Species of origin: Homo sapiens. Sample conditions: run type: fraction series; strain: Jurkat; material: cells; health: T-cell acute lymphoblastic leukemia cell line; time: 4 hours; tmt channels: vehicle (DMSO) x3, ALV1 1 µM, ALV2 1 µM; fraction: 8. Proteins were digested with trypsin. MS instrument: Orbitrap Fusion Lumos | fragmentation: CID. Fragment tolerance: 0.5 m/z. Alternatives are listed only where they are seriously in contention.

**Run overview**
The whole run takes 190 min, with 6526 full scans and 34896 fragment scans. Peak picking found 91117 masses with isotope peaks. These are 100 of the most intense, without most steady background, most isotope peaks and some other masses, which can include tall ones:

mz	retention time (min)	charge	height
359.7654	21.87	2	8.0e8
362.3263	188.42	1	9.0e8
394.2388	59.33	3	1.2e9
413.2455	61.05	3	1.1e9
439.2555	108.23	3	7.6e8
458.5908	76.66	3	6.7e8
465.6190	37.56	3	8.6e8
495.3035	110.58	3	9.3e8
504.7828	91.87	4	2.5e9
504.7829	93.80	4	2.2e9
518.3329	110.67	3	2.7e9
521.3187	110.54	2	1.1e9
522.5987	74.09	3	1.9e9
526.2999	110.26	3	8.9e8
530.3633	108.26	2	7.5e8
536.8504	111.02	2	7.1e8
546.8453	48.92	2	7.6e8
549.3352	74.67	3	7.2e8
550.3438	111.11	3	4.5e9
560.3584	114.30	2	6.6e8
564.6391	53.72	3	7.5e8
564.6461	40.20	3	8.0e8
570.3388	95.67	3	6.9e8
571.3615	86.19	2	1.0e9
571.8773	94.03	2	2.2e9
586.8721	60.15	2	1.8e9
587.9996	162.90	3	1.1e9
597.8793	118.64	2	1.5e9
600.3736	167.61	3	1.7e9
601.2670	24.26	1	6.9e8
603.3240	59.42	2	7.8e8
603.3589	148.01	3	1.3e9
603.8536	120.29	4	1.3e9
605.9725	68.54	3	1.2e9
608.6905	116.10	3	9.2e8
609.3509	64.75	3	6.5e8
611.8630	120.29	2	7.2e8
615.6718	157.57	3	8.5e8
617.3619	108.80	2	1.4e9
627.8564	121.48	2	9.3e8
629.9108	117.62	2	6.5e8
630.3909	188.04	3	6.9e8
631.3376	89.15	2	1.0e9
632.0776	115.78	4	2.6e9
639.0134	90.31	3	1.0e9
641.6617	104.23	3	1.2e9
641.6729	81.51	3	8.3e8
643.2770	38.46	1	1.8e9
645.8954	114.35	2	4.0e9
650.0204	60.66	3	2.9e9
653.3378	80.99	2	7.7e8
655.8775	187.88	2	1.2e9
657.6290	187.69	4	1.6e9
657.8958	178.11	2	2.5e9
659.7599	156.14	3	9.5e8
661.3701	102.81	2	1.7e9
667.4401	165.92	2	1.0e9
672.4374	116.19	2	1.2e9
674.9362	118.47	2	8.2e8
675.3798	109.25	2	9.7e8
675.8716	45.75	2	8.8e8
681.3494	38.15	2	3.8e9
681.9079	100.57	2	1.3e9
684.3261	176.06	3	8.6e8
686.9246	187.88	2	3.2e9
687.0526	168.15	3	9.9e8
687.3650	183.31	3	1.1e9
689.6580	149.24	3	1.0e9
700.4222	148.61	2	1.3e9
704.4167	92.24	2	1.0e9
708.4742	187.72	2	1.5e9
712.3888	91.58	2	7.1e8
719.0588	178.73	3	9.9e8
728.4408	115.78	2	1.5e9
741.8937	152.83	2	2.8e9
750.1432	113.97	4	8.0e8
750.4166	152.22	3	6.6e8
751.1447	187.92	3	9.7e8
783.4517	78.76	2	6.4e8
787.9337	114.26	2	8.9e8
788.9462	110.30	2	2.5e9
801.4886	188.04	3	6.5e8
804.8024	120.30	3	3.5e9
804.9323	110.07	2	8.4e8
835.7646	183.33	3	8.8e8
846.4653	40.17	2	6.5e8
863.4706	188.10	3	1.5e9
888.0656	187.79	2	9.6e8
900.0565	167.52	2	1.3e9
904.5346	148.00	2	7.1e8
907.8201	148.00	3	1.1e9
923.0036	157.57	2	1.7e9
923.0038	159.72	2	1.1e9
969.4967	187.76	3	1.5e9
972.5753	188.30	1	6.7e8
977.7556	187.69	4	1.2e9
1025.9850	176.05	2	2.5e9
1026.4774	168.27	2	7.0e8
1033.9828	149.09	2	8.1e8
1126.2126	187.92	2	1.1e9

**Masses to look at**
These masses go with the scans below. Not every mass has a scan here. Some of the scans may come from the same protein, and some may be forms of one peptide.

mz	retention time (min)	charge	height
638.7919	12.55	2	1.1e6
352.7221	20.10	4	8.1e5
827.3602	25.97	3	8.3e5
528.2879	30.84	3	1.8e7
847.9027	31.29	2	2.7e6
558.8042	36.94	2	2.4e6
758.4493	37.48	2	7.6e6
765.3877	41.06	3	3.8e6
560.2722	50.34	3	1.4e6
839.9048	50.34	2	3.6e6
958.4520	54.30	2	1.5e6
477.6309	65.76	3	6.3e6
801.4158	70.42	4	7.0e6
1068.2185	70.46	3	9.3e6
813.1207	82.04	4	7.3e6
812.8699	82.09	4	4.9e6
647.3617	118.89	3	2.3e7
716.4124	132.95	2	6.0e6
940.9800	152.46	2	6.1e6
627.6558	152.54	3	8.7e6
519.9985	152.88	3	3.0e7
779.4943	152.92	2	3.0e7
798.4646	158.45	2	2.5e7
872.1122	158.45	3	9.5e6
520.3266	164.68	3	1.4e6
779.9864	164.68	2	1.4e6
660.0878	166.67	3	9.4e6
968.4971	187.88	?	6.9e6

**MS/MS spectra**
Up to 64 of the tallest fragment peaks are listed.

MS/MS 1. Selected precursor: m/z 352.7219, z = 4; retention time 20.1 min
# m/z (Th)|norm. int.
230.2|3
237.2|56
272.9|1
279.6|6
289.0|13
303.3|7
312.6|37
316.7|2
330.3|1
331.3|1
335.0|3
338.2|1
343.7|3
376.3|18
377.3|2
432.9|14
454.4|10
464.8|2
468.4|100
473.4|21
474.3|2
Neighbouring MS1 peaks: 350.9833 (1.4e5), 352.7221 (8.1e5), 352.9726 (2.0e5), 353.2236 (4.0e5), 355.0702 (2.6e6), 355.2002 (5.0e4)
Best candidate: (+229.16)-IHRPMAPK(+229.16) (prob. 0.99)
Labelled peaks:
376.3  y1
473.4  y2
237.2  y2(2+)
464.8  y6(2+)
432.9  b5(2+)
289.0  b5(3+)
468.4  b6(2+)
312.6  b6(3+)
377.3  y1 M+1
474.3  y2 M+1

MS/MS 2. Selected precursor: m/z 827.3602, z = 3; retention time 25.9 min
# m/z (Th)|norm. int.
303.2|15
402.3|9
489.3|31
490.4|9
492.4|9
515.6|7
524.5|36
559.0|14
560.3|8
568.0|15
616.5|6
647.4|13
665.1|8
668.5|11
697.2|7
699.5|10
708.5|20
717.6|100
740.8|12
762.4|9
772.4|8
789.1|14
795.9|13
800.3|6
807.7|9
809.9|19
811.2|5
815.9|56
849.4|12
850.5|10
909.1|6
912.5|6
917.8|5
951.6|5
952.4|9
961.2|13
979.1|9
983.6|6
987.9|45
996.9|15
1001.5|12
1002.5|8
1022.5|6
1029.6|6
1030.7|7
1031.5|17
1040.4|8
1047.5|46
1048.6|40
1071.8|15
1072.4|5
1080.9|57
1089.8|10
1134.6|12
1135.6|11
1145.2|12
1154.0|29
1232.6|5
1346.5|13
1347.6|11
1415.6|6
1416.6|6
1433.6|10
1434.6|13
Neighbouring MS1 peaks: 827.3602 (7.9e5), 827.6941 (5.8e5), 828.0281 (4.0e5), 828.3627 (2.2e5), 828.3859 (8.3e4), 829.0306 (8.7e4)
Best candidate: (+229.16)-MS(+79.97)PM(+15.99)GTASGSNSPTSDSASVQR (prob. 0.65); alternatively (+229.16)-M(+15.99)S(+79.97)PMGTASGSNSPTSDSASVQR (prob. 0.20)
Positional isomers that this scan does not fully resolve.
Labelled peaks (first sequence):
303.2  y2
402.3  y3
489.3  y4
560.3  y5
647.4  y6
762.4  y7
849.4  y8
1047.5  y10
524.5  y10(2+)
1134.6  y11
568.0  y11(2+)
697.2  y14(2+)
740.8  y15(2+)
772.4  b4
1001.5  b7
1232.6  b10
1346.5  b11
1433.6  b12
717.6  b12(2+)
961.2  b17(2+)
1089.8  b20(2+)
1029.6  y10-18
559.0  y11-18(2+)
1415.6  b12-18
1080.9  b20-18(2+)
668.5  y13(2+) or b12-98(2+)
987.9  b18-18(2+) or b18-17(2+)
1040.4  b19(2+) or b20-98(2+)
490.4  y4 M+1
1002.5  b7 M+1
1135.6  y11 M+1
1347.6  b11 M+1
1416.6  b12-18 M+1

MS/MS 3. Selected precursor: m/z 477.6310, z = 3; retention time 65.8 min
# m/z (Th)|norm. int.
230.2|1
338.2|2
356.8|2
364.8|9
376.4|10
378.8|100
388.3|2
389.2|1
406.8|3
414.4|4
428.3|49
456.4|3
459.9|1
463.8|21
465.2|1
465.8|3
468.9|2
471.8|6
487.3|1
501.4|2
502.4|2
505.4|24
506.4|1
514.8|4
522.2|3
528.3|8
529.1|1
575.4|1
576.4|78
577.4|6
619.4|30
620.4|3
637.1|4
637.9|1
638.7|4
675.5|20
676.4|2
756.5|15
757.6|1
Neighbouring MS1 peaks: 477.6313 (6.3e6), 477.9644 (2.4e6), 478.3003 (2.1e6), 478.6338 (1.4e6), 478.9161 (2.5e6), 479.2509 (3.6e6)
Best candidate: (+229.16)-LIYHVAEK(+229.16) (prob. 0.99)
Labelled peaks:
376.4  y1
505.4  y2
576.4  y3
675.5  y4
338.2  y4(2+)
406.8  y5(2+)
456.4  b2
619.4  b3
756.5  b4
378.8  b4(2+)
463.8  b6(2+)
528.3  b7(2+)
428.3  a2 or b5(2+)
471.8  precursor-18(3+)
506.4  y2 M+1
577.4  y3 M+1
620.4  b3 M+1
676.4  y4 M+1
757.6  b4 M+1

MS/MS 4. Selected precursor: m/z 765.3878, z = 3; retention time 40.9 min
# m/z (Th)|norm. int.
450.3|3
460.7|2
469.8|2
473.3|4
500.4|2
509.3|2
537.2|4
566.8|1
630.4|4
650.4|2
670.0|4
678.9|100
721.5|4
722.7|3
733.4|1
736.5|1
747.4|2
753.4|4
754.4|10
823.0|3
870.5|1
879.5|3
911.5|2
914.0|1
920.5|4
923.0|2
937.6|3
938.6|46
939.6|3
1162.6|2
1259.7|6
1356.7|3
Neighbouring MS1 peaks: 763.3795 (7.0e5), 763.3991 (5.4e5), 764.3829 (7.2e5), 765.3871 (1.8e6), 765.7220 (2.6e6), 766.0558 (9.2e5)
Best candidate: (+229.16)-DQPPSPSPPPQSEALSSTSR (prob. 0.99)
Labelled peaks:
450.3  y4
537.2  y5
721.5  y7
937.6  y9
1162.6  y11
1259.7  y12
630.4  y12(2+)
1356.7  y13
678.9  y13(2+)
911.5  y18(2+)
473.3  b2
754.4  b5
938.6  b7
823.0  b14(2+)
879.5  b15(2+)
923.0  b16(2+)
670.0  y13-18(2+)
939.6  b7 M+1

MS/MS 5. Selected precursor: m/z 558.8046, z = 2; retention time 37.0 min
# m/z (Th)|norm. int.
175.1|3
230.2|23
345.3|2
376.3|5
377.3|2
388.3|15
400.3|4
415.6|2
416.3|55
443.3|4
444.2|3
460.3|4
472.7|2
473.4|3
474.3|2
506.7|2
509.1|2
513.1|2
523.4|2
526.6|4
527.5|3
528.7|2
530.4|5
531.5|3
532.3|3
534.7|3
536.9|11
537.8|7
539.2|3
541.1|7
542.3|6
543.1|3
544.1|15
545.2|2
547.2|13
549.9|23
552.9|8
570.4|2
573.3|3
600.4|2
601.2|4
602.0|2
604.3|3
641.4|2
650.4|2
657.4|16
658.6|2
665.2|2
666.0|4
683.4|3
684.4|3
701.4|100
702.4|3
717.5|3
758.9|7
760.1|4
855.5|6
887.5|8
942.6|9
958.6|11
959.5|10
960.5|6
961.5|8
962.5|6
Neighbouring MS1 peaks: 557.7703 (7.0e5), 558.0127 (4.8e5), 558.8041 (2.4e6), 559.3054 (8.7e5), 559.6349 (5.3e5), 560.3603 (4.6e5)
Best candidate: (+229.16)-WPGSPTSR (prob. 0.85); alternatively another sequence or form (prob. 0.15)
Labelled peaks:
175.1  y1
460.3  y4
547.2  y5
604.3  y6
701.4  y7
416.3  b1
570.4  b3
657.4  b4
855.5  b6
942.6  b7
345.3  y3-18
443.3  y4-17
530.4  y5-17
683.4  y7-18
388.3  a1
549.9  precursor-18(2+)
658.6  b4 M+1
702.4  y7 M+1

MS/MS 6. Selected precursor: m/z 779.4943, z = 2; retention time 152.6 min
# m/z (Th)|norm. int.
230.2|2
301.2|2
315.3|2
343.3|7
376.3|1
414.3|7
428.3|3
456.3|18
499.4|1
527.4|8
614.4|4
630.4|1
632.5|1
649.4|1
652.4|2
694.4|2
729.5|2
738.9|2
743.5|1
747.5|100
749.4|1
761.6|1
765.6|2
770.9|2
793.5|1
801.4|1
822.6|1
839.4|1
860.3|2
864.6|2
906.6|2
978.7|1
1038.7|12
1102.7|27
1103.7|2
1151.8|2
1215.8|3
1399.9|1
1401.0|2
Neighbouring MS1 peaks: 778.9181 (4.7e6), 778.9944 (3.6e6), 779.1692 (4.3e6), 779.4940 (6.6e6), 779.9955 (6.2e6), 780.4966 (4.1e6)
Best candidate: (+229.16)-LIPVLVNGM(+15.99)K(+229.16) (prob. 0.99)
Labelled peaks:
376.3  y1
694.4  y4
1102.7  y8
1215.8  y9
343.3  b1
456.3  b2
652.4  b4
765.6  b5
864.6  b6
978.7  b7
747.5  b5-18
315.3  a1
428.3  a2
1103.7  y8 M+1

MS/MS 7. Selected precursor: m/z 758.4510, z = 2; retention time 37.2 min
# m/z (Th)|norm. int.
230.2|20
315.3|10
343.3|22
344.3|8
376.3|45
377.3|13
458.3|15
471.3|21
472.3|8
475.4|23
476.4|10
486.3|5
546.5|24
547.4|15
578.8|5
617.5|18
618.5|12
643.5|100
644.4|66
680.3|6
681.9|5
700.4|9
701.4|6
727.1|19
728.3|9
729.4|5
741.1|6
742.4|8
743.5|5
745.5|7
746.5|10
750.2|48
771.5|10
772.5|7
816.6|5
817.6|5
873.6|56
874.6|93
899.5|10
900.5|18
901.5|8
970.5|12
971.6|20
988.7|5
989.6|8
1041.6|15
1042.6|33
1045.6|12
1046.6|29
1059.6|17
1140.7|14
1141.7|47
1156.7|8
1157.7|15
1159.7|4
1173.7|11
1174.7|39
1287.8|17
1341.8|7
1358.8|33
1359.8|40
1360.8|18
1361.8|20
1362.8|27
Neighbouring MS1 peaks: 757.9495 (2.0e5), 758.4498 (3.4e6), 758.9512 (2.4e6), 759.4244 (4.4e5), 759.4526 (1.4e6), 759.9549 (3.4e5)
Best candidate: (+229.16)-IQGDGAQAAVK(+229.16) (prob. 0.99)
Labelled peaks:
376.3  y1
475.4  y2
546.5  y3
617.5  y4
745.5  y5
816.6  y6
873.6  y7
988.7  y8
1045.6  y9
1173.7  y10
343.3  b1
471.3  b2
643.5  b4
700.4  b5
771.5  b6
899.5  b7
970.5  b8
1041.6  b9
1140.7  b10
458.3  y2-17
971.6  y8-17
1156.7  y10-17
315.3  a1
377.3  y1 M+1
472.3  b2 M+1

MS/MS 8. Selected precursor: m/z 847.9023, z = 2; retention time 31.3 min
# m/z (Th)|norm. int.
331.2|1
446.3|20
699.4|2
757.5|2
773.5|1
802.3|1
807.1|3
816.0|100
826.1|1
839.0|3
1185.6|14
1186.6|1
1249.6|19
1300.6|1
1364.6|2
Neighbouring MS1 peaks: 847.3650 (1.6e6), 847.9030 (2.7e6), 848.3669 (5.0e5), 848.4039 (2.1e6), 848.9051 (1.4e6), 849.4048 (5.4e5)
Best candidate: (+229.16)-TN(+0.98)GM(+15.99)C(+57.02)SVC(+57.02)YK(+229.16) (prob. 0.60); alternatively another sequence or form (prob. 0.40)
Labelled peaks:
699.4  y3
1249.6  y8
1364.6  y9
331.2  b1
446.3  b2
839.0  precursor-18(2+)

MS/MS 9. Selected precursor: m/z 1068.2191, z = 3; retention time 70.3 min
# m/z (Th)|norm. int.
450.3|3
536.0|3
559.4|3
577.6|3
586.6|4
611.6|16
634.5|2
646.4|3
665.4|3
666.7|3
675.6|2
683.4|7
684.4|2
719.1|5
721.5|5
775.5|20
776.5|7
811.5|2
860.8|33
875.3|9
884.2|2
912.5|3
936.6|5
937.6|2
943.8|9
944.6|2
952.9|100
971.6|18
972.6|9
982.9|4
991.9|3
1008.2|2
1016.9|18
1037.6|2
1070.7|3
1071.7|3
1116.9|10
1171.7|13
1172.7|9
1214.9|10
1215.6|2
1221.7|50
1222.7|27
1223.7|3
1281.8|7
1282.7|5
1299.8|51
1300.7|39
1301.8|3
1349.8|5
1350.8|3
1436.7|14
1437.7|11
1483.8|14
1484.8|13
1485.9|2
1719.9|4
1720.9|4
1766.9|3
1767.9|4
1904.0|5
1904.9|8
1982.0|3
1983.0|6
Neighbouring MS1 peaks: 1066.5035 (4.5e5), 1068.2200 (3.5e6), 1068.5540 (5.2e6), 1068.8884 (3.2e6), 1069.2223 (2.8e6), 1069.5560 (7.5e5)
Best candidate: (+229.16)-TEVSEPVVTQPSPSVSQPSTSQSEEK(+229.16) (prob. 0.99)
Labelled peaks:
634.5  y3
721.5  y4
936.6  y6
1037.6  y7
1221.7  y9
611.6  y9(2+)
1349.8  y10
1436.7  y11
719.1  y11(2+)
1719.9  y14
860.8  y14(2+)
1904.0  y16
952.9  y16(2+)
1016.9  y17(2+)
1116.9  y19(2+)
1214.9  y21(2+)
559.4  b3
646.4  b4
775.5  b5
971.6  b7
1070.7  b8
1171.7  b9
1299.8  b10
1483.8  b12
1766.9  b15
884.2  b15(2+)
1982.0  b17
943.8  y16-18(2+)
1281.8  b10-18
875.3  b15-18(2+)
776.5  b5 M+1
937.6  y6 M+1
972.6  b7 M+1
1172.7  b9 M+1
1222.7  y9 M+1
1300.7  b10 M+1
1350.8  y10 M+1
1437.7  y11 M+1
1484.8  b12 M+1
1720.9  y14 M+1

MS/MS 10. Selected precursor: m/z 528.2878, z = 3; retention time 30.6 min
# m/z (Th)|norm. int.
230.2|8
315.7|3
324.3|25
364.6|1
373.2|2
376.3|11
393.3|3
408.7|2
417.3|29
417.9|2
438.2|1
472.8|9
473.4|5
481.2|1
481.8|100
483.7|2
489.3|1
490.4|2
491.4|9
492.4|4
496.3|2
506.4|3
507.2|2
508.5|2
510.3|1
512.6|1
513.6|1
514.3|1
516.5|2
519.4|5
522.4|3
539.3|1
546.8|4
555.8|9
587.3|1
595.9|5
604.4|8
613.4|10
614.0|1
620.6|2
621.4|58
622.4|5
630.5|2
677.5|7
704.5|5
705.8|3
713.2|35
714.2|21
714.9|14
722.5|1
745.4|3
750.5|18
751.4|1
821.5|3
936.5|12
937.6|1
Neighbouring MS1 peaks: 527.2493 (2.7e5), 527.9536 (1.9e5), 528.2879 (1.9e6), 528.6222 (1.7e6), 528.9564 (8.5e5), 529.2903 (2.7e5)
Best candidate: (+229.16)-YLDEADRDK(+229.16) (prob. 0.99)
Labelled peaks:
376.3  y1
491.4  y2
324.3  y3(2+)
417.3  y5(2+)
481.8  y6(2+)
393.3  b1
506.4  b2
621.4  b3
750.5  b4
821.5  b5
936.5  b6
546.8  b7(2+)
630.5  y3-17
745.4  y4-17
472.8  y6-18(2+)
522.4  precursor-18(3+)
622.4  b3 M+1
751.4  b4 M+1
937.6  b6 M+1

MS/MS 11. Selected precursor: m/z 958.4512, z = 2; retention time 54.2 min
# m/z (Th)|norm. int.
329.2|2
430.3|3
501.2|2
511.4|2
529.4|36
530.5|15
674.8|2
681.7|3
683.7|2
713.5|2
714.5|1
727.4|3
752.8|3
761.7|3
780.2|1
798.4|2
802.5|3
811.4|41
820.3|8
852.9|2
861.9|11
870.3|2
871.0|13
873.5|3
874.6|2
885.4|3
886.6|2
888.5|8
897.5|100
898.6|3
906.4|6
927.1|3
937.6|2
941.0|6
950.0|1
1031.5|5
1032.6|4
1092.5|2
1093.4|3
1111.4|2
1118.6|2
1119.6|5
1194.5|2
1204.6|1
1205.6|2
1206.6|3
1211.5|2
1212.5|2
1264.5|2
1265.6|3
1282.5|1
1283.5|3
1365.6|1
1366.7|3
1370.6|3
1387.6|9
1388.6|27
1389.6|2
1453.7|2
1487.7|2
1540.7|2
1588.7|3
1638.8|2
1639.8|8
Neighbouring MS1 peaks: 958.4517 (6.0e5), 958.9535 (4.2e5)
Best candidate: (+229.16)-VTVPSC(+57.02)SASSC(+57.02)SSVTAS (prob. 0.90)
Labelled peaks:
885.4  y9
1387.6  y14
329.2  b1
430.3  b2
529.4  b3
873.5  b6
1031.5  b8
1118.6  b9
1205.6  b10
1365.6  b11
1638.8  b14
530.5  b3 M+1

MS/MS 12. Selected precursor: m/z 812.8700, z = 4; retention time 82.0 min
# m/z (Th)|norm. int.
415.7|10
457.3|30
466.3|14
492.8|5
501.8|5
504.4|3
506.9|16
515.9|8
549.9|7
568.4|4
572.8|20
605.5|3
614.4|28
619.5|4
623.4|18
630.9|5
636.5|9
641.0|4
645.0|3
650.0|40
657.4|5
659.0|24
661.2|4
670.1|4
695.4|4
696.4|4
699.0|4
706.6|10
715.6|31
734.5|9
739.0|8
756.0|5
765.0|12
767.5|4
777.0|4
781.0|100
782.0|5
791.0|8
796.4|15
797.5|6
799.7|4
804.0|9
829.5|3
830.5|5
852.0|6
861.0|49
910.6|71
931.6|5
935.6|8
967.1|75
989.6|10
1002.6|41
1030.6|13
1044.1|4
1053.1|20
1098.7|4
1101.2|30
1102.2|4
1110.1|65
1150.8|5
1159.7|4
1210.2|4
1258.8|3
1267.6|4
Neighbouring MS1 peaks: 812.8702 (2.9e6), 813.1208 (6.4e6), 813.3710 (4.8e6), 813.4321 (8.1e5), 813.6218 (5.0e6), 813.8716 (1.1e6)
Best candidate: (+229.16)-HNSFDTVNTALVEDSEGLDC(+57.02)AGQHC(+57.02)SR (prob. 0.99)
Labelled peaks:
630.9  y11(2+)
695.4  y12(2+)
739.0  y13(2+)
796.4  y14(2+)
861.0  y15(2+)
910.6  y16(2+)
967.1  y17(2+)
1002.6  y18(2+)
1053.1  y19(2+)
1110.1  y20(2+)
1159.7  y21(2+)
1210.2  y22(2+)
1267.6  y23(2+)
568.4  b3
830.5  b5
415.7  b5(2+)
931.6  b6
466.3  b6(2+)
1030.6  b7
515.9  b7(2+)
572.8  b8(2+)
623.4  b9(2+)
659.0  b10(2+)
765.0  b12(2+)
829.5  b13(2+)
1101.2  y20-18(2+)
715.6  b11(2+) or b4

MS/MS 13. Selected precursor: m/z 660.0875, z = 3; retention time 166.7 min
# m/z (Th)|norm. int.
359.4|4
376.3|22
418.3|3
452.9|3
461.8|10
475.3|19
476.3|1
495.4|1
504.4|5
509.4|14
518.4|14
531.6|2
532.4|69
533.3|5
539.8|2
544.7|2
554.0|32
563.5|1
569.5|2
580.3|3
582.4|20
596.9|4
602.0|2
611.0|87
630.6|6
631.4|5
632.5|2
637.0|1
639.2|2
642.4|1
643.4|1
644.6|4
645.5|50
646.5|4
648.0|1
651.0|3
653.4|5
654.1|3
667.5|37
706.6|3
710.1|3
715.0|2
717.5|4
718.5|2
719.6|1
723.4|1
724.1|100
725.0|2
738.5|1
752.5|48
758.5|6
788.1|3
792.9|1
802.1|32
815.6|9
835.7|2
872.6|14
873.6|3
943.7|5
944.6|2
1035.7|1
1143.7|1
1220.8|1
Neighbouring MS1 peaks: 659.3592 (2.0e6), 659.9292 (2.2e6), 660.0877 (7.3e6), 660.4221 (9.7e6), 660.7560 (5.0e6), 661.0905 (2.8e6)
Best candidate: (+229.16)-LLIHQ(+0.98)SLAGGIIGVK(+229.16) (prob. 0.99)
Labelled peaks:
376.3  y1
475.3  y2
532.4  y3
645.5  y4
758.5  y5
815.6  y6
872.6  y7
943.7  y8
1143.7  y10
569.5  b3
706.6  b4
418.3  b5(2+)
461.8  b6(2+)
1035.7  b7
518.4  b7(2+)
554.0  b8(2+)
582.4  b9(2+)
1220.8  b10
611.0  b10(2+)
667.5  b11(2+)
724.1  b12(2+)
752.5  b13(2+)
802.1  b14(2+)
509.4  b7-18(2+)
476.3  y2 M+1
533.3  y3 M+1
646.5  y4 M+1
873.6  y7 M+1
944.6  y8 M+1

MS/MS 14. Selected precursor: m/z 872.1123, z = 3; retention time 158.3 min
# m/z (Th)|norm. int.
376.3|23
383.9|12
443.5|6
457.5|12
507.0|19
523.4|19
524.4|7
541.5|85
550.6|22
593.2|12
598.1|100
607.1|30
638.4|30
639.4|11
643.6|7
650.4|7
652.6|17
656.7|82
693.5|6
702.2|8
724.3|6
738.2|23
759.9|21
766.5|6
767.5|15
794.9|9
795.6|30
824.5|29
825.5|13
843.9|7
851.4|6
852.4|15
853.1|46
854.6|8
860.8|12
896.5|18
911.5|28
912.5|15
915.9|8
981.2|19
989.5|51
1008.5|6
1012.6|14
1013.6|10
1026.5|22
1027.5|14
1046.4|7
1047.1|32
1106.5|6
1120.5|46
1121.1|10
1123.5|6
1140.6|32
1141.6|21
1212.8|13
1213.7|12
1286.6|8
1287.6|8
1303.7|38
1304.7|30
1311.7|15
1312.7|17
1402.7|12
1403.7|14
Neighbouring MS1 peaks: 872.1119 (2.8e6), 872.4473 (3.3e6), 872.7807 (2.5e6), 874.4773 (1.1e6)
Best candidate: (+229.16)-HLGNDFVSIVYNDSGEDFK(+229.16) (prob. 0.99)
Labelled peaks:
376.3  y1
523.4  y2
638.4  y3
767.5  y4
824.5  y5
911.5  y6
1026.5  y7
1140.6  y8
1303.7  y9
652.6  y9(2+)
1402.7  y10
702.2  y10(2+)
851.4  y13(2+)
766.5  b5
383.9  b5(2+)
457.5  b6(2+)
1012.6  b7
507.0  b7(2+)
550.6  b8(2+)
1212.8  b9
607.1  b9(2+)
1311.7  b10
656.7  b10(2+)
738.2  b11(2+)
794.9  b12(2+)
852.4  b13(2+)
989.5  b16(2+)
1046.4  b17(2+)
1120.5  b18(2+)
1008.5  y7-18
1123.5  y8-17
1286.6  y9-17
643.6  y9-18(2+)
598.1  b9-18(2+)
524.4  y2 M+1
639.4  y3 M+1
825.5  y5 M+1
912.5  y6 M+1
1013.6  b7 M+1
1027.5  y7 M+1
1141.6  y8 M+1
1213.7  b9 M+1
1287.6  y9-17 M+1
1304.7  y9 M+1

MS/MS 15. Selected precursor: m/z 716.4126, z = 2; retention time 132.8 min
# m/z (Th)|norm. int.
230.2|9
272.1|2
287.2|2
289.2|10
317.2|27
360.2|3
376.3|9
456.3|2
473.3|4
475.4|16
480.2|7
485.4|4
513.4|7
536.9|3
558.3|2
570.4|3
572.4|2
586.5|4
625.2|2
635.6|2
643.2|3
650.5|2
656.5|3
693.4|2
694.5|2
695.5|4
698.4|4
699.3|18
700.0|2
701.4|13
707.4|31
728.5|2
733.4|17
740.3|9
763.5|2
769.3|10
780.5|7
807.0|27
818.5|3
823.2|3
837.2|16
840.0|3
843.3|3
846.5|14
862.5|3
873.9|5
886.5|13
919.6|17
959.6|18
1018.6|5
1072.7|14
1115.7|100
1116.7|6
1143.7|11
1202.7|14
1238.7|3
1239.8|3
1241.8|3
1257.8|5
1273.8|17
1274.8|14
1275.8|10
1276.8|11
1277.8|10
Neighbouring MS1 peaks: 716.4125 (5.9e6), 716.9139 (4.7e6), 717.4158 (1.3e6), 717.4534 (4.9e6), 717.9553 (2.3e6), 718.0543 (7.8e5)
Best candidate: (+229.16)-SPVGEFLLAGGR (prob. 0.99)
Labelled peaks:
289.2  y3
360.2  y4
473.3  y5
586.5  y6
733.4  y7
862.5  y8
919.6  y9
1018.6  y10
1115.7  y11
558.3  y11(2+)
317.2  b1
513.4  b3
570.4  b4
699.3  b5
846.5  b6
959.6  b7
1072.7  b8
1143.7  b9
1257.8  b11
272.1  y3-17
456.3  y5-17
485.4  a3
818.5  a6
707.4  precursor-18(2+)
1116.7  y11 M+1

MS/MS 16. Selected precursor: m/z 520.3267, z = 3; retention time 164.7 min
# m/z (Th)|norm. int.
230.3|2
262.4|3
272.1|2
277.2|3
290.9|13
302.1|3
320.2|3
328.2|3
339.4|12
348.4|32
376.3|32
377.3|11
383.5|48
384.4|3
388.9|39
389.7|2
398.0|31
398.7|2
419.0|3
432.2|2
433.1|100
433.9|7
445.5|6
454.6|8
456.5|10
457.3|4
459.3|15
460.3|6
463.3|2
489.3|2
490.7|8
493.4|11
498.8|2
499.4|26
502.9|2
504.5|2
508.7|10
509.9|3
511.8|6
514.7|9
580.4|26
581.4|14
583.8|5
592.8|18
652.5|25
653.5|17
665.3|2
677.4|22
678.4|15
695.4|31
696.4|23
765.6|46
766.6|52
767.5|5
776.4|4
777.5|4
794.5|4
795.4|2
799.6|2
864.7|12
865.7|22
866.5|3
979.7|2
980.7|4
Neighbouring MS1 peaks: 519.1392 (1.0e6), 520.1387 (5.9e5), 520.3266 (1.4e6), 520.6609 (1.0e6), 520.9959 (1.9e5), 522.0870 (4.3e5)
Against scan 6, the neutral mass is about 0.98 Da heavier. Shared peaks include that scan's b2, b4, b5, b6 and y1.
Best candidate: (+229.16)-LIPVLVN(+0.98)GM(+15.99)K(+229.16) (prob. 0.99)
Labelled peaks:
376.3  y1
580.4  y3
290.9  y3(2+)
695.4  y4
348.4  y4(2+)
794.5  y5
398.0  y5(2+)
454.6  y6(2+)
456.5  b2
652.5  b4
765.6  b5
383.5  b5(2+)
864.7  b6
433.1  b6(2+)
979.7  b7
592.8  b9(2+)
677.4  y4-18
514.7  precursor-18(3+)
377.3  y1 M+1
795.4  y5 M+1

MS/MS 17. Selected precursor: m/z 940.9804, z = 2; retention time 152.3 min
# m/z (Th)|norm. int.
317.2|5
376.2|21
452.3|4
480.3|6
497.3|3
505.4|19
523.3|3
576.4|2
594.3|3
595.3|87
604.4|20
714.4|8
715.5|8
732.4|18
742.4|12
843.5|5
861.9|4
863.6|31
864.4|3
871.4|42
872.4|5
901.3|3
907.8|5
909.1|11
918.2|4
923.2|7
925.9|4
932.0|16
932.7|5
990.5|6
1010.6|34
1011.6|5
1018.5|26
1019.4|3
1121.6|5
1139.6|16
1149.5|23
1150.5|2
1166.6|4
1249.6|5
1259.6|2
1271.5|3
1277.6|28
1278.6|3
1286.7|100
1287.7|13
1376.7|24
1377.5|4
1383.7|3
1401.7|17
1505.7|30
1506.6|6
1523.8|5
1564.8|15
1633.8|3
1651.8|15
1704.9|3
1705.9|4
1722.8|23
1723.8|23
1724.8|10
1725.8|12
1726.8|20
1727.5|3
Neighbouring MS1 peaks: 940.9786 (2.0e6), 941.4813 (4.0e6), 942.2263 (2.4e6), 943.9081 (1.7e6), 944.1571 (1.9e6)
Best candidate: (+229.16)-SYDFEFMQVEK(+229.16) (prob. 0.99)
Labelled peaks:
376.2  y1
505.4  y2
604.4  y3
732.4  y4
863.6  y5
1010.6  y6
1139.6  y7
1286.7  y8
1401.7  y9
1564.8  y10
317.2  b1
480.3  b2
595.3  b3
742.4  b4
871.4  b5
1018.5  b6
1149.5  b7
1277.6  b8
1376.7  b9
1505.7  b10
1383.7  y9-18
1259.6  b8-18
452.3  a2
714.4  a4
843.5  a5
990.5  a6
1249.6  a8
932.0  precursor-18(2+)
864.4  y5 M+1
872.4  b5 M+1
1011.6  y6 M+1
1019.4  b6 M+1
1150.5  b7 M+1
1278.6  b8 M+1
1287.7  y8 M+1
1377.5  b9 M+1
1506.6  b10 M+1

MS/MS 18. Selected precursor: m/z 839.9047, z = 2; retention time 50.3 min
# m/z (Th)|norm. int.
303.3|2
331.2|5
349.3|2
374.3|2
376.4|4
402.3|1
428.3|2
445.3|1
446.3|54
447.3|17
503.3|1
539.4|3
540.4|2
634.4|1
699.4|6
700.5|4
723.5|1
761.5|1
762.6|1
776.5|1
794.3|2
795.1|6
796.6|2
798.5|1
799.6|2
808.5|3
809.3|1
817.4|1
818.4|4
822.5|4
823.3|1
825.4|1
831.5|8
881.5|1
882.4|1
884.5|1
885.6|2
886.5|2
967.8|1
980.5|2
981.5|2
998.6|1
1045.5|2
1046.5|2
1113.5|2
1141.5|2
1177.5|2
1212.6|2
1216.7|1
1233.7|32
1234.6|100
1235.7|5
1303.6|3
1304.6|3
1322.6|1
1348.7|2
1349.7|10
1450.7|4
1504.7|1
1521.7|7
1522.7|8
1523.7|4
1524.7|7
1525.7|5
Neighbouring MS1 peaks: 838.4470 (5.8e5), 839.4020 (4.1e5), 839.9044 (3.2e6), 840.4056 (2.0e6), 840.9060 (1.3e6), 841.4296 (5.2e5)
Best candidate: (+229.16)-TN(+0.98)GMC(+57.02)SVC(+57.02)YK(+229.16) (prob. 0.98)
Labelled peaks:
376.4  y1
539.4  y2
699.4  y3
798.5  y4
1233.7  y8
1348.7  y9
331.2  b1
446.3  b2
881.5  b6
980.5  b7
1303.6  b9
447.3  b2 M+1
540.4  y2 M+1
1304.6  b9 M+1

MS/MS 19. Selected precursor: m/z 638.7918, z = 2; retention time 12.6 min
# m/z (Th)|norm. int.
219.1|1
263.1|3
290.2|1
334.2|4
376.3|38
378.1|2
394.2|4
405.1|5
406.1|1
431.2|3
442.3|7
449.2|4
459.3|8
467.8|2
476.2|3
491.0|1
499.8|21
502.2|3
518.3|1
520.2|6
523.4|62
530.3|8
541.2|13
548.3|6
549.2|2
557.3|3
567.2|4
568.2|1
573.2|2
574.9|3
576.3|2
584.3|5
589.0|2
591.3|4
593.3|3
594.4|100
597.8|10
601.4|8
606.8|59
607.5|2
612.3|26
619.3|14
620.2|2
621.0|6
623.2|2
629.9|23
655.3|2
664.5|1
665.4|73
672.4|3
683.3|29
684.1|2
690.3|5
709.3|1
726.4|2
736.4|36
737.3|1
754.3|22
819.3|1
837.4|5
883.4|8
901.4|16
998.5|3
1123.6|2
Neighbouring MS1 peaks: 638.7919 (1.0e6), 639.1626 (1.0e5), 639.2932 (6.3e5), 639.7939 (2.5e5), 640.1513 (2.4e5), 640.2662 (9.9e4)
Best candidate: YDDMASAM(+15.99)K(+229.16) (prob. 0.50); alternatively YDDM(+15.99)ASAMK(+229.16) (prob. 0.35); alternatively YDDMSAAM(+15.99)K(+229.16) (prob. 0.10)
Labelled peaks (first sequence):
376.3  y1
523.4  y2
594.4  y3
442.3  y6(2+)
998.5  y7
499.8  y7(2+)
557.3  y8(2+)
394.2  b3
683.3  b6
754.3  b7
901.4  b8
576.3  y3-18
655.3  a6
629.9  precursor-18(2+)
684.1  b6 M+1

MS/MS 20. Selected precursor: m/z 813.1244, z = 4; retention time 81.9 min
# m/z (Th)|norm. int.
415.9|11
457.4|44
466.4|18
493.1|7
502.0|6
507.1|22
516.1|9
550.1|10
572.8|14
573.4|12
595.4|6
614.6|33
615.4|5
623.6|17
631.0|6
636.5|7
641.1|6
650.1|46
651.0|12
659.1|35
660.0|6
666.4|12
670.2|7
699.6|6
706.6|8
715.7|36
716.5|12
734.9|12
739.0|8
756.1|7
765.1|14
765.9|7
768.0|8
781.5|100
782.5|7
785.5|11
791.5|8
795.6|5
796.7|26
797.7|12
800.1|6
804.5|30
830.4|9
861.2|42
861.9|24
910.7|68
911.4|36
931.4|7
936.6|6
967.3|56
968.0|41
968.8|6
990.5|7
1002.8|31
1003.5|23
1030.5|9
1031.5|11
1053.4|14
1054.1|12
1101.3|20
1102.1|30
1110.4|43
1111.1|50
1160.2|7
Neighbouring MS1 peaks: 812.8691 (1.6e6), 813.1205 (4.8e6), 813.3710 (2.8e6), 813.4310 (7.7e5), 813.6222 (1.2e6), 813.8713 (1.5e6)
Best candidate: (+229.16)-HNSFDTVNTALVEDSEGLDC(+57.02)AGQHC(+57.02)SR picked at isotope +1 (prob. 0.40); alternatively (+229.16)-HNSFDTVNTALVEDSEGLDC(+57.02)AGQ(+0.98)HC(+57.02)SR (prob. 0.10); alternatively another sequence or form (prob. 0.50)
Deamidation and a 13C precursor both add about 1 Da.
Labelled peaks (first sequence):
631.0  y11(2+)
739.0  y13(2+)
493.1  y13(3+)
796.7  y14(2+)
861.2  y15(2+)
910.7  y16(2+)
967.3  y17(2+)
1002.8  y18(2+)
1053.4  y19(2+)
1110.4  y20(2+)
830.4  b5
415.9  b5(2+)
931.4  b6
466.4  b6(2+)
1030.5  b7
516.1  b7(2+)
572.8  b8(2+)
623.6  b9(2+)
659.1  b10(2+)
715.7  b11(2+)
765.1  b12(2+)
670.2  y5-17

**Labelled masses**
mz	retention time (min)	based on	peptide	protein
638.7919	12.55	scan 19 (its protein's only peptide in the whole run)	YDDMASAM(+15.99)K(+229.16) (site uncertain)	YWHAH (rests on one peptide)
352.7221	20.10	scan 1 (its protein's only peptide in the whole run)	(+229.16)-IHRPMAPK(+229.16)	CUEDC2 (rests on one peptide)
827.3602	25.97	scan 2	(+229.16)-MS(+79.97)PM(+15.99)GTASGSNSPTSDSASVQR (site uncertain)	ZFAND5
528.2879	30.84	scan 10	(+229.16)-YLDEADRDK(+229.16)	HMG20A
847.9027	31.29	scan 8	(+229.16)-TN(+0.98)GM(+15.99)C(+57.02)SVC(+57.02)YK(+229.16) (uncertain)	ZFAND5 (or a close relative), if the peptide is right
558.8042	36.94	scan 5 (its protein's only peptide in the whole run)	(+229.16)-WPGSPTSR	FOXO3 (rests on one peptide)
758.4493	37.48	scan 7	(+229.16)-IQGDGAQAAVK(+229.16)	CAMK4
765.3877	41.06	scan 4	(+229.16)-DQPPSPSPPPQSEALSSTSR	MON1B
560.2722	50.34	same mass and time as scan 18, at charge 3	(+229.16)-TN(+0.98)GMC(+57.02)SVC(+57.02)YK(+229.16)	ZFAND5 (or a close relative)
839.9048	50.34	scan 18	(+229.16)-TN(+0.98)GMC(+57.02)SVC(+57.02)YK(+229.16)	ZFAND5 (or a close relative)
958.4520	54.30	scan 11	(+229.16)-VTVPSC(+57.02)SASSC(+57.02)SSVTAS	CAMK4
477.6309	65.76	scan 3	(+229.16)-LIYHVAEK(+229.16)	MON1B
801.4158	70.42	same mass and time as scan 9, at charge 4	(+229.16)-TEVSEPVVTQPSPSVSQPSTSQSEEK(+229.16)	ZFAND5
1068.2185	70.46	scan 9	(+229.16)-TEVSEPVVTQPSPSVSQPSTSQSEEK(+229.16)	ZFAND5
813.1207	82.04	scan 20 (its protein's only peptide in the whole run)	(+229.16)-HNSFDTVNTALVEDSEGLDC(+57.02)AGQHC(+57.02)SR picked at isotope +1 (only a guess)	ABTB3, if the peptide is right (rests on one peptide)
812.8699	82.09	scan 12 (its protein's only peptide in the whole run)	(+229.16)-HNSFDTVNTALVEDSEGLDC(+57.02)AGQHC(+57.02)SR	ABTB3 (rests on one peptide)
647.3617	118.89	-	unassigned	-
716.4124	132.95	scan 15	(+229.16)-SPVGEFLLAGGR	TSC2
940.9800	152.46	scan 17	(+229.16)-SYDFEFMQVEK(+229.16)	VPS26A
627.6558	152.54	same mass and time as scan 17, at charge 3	(+229.16)-SYDFEFMQVEK(+229.16)	VPS26A
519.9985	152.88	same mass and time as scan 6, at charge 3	(+229.16)-LIPVLVNGM(+15.99)K(+229.16)	TNPO1
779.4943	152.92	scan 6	(+229.16)-LIPVLVNGM(+15.99)K(+229.16)	TNPO1
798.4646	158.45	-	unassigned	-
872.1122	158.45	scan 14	(+229.16)-HLGNDFVSIVYNDSGEDFK(+229.16)	TSC2
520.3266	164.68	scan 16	(+229.16)-LIPVLVN(+0.98)GM(+15.99)K(+229.16)	TNPO1
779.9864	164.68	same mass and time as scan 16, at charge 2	(+229.16)-LIPVLVN(+0.98)GM(+15.99)K(+229.16)	TNPO1
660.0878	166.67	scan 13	(+229.16)-LLIHQ(+0.98)SLAGGIIGVK(+229.16)	HNRNPK
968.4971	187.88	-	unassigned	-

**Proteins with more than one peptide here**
- Scans 2, 9 and 18: 3 peptides of AN1-type zinc finger protein 5 (ZFAND5, O76080). These scans cover residues 26-35, 47-68 and 117-142 of its 213 residues. 1 of the peptides could also come from a close relative. Scan 8 may belong here too.
- Scans 3 and 4: 2 peptides of Vacuolar fusion protein MON1 homolog B (MON1B, Q7L1V2). These scans cover residues 55-74 and 468-475 of its 547 residues.
- Scans 7 and 11: 2 peptides of Calcium/calmodulin-dependent protein kinase type IV (CAMK4, Q16566). These scans cover residues 4-20 and 378-388 of its 473 residues.
- Scans 14 and 15: 2 peptides of Tuberin (TSC2, P49815). These scans cover residues 1045-1056 and 1640-1658 of its 1807 residues.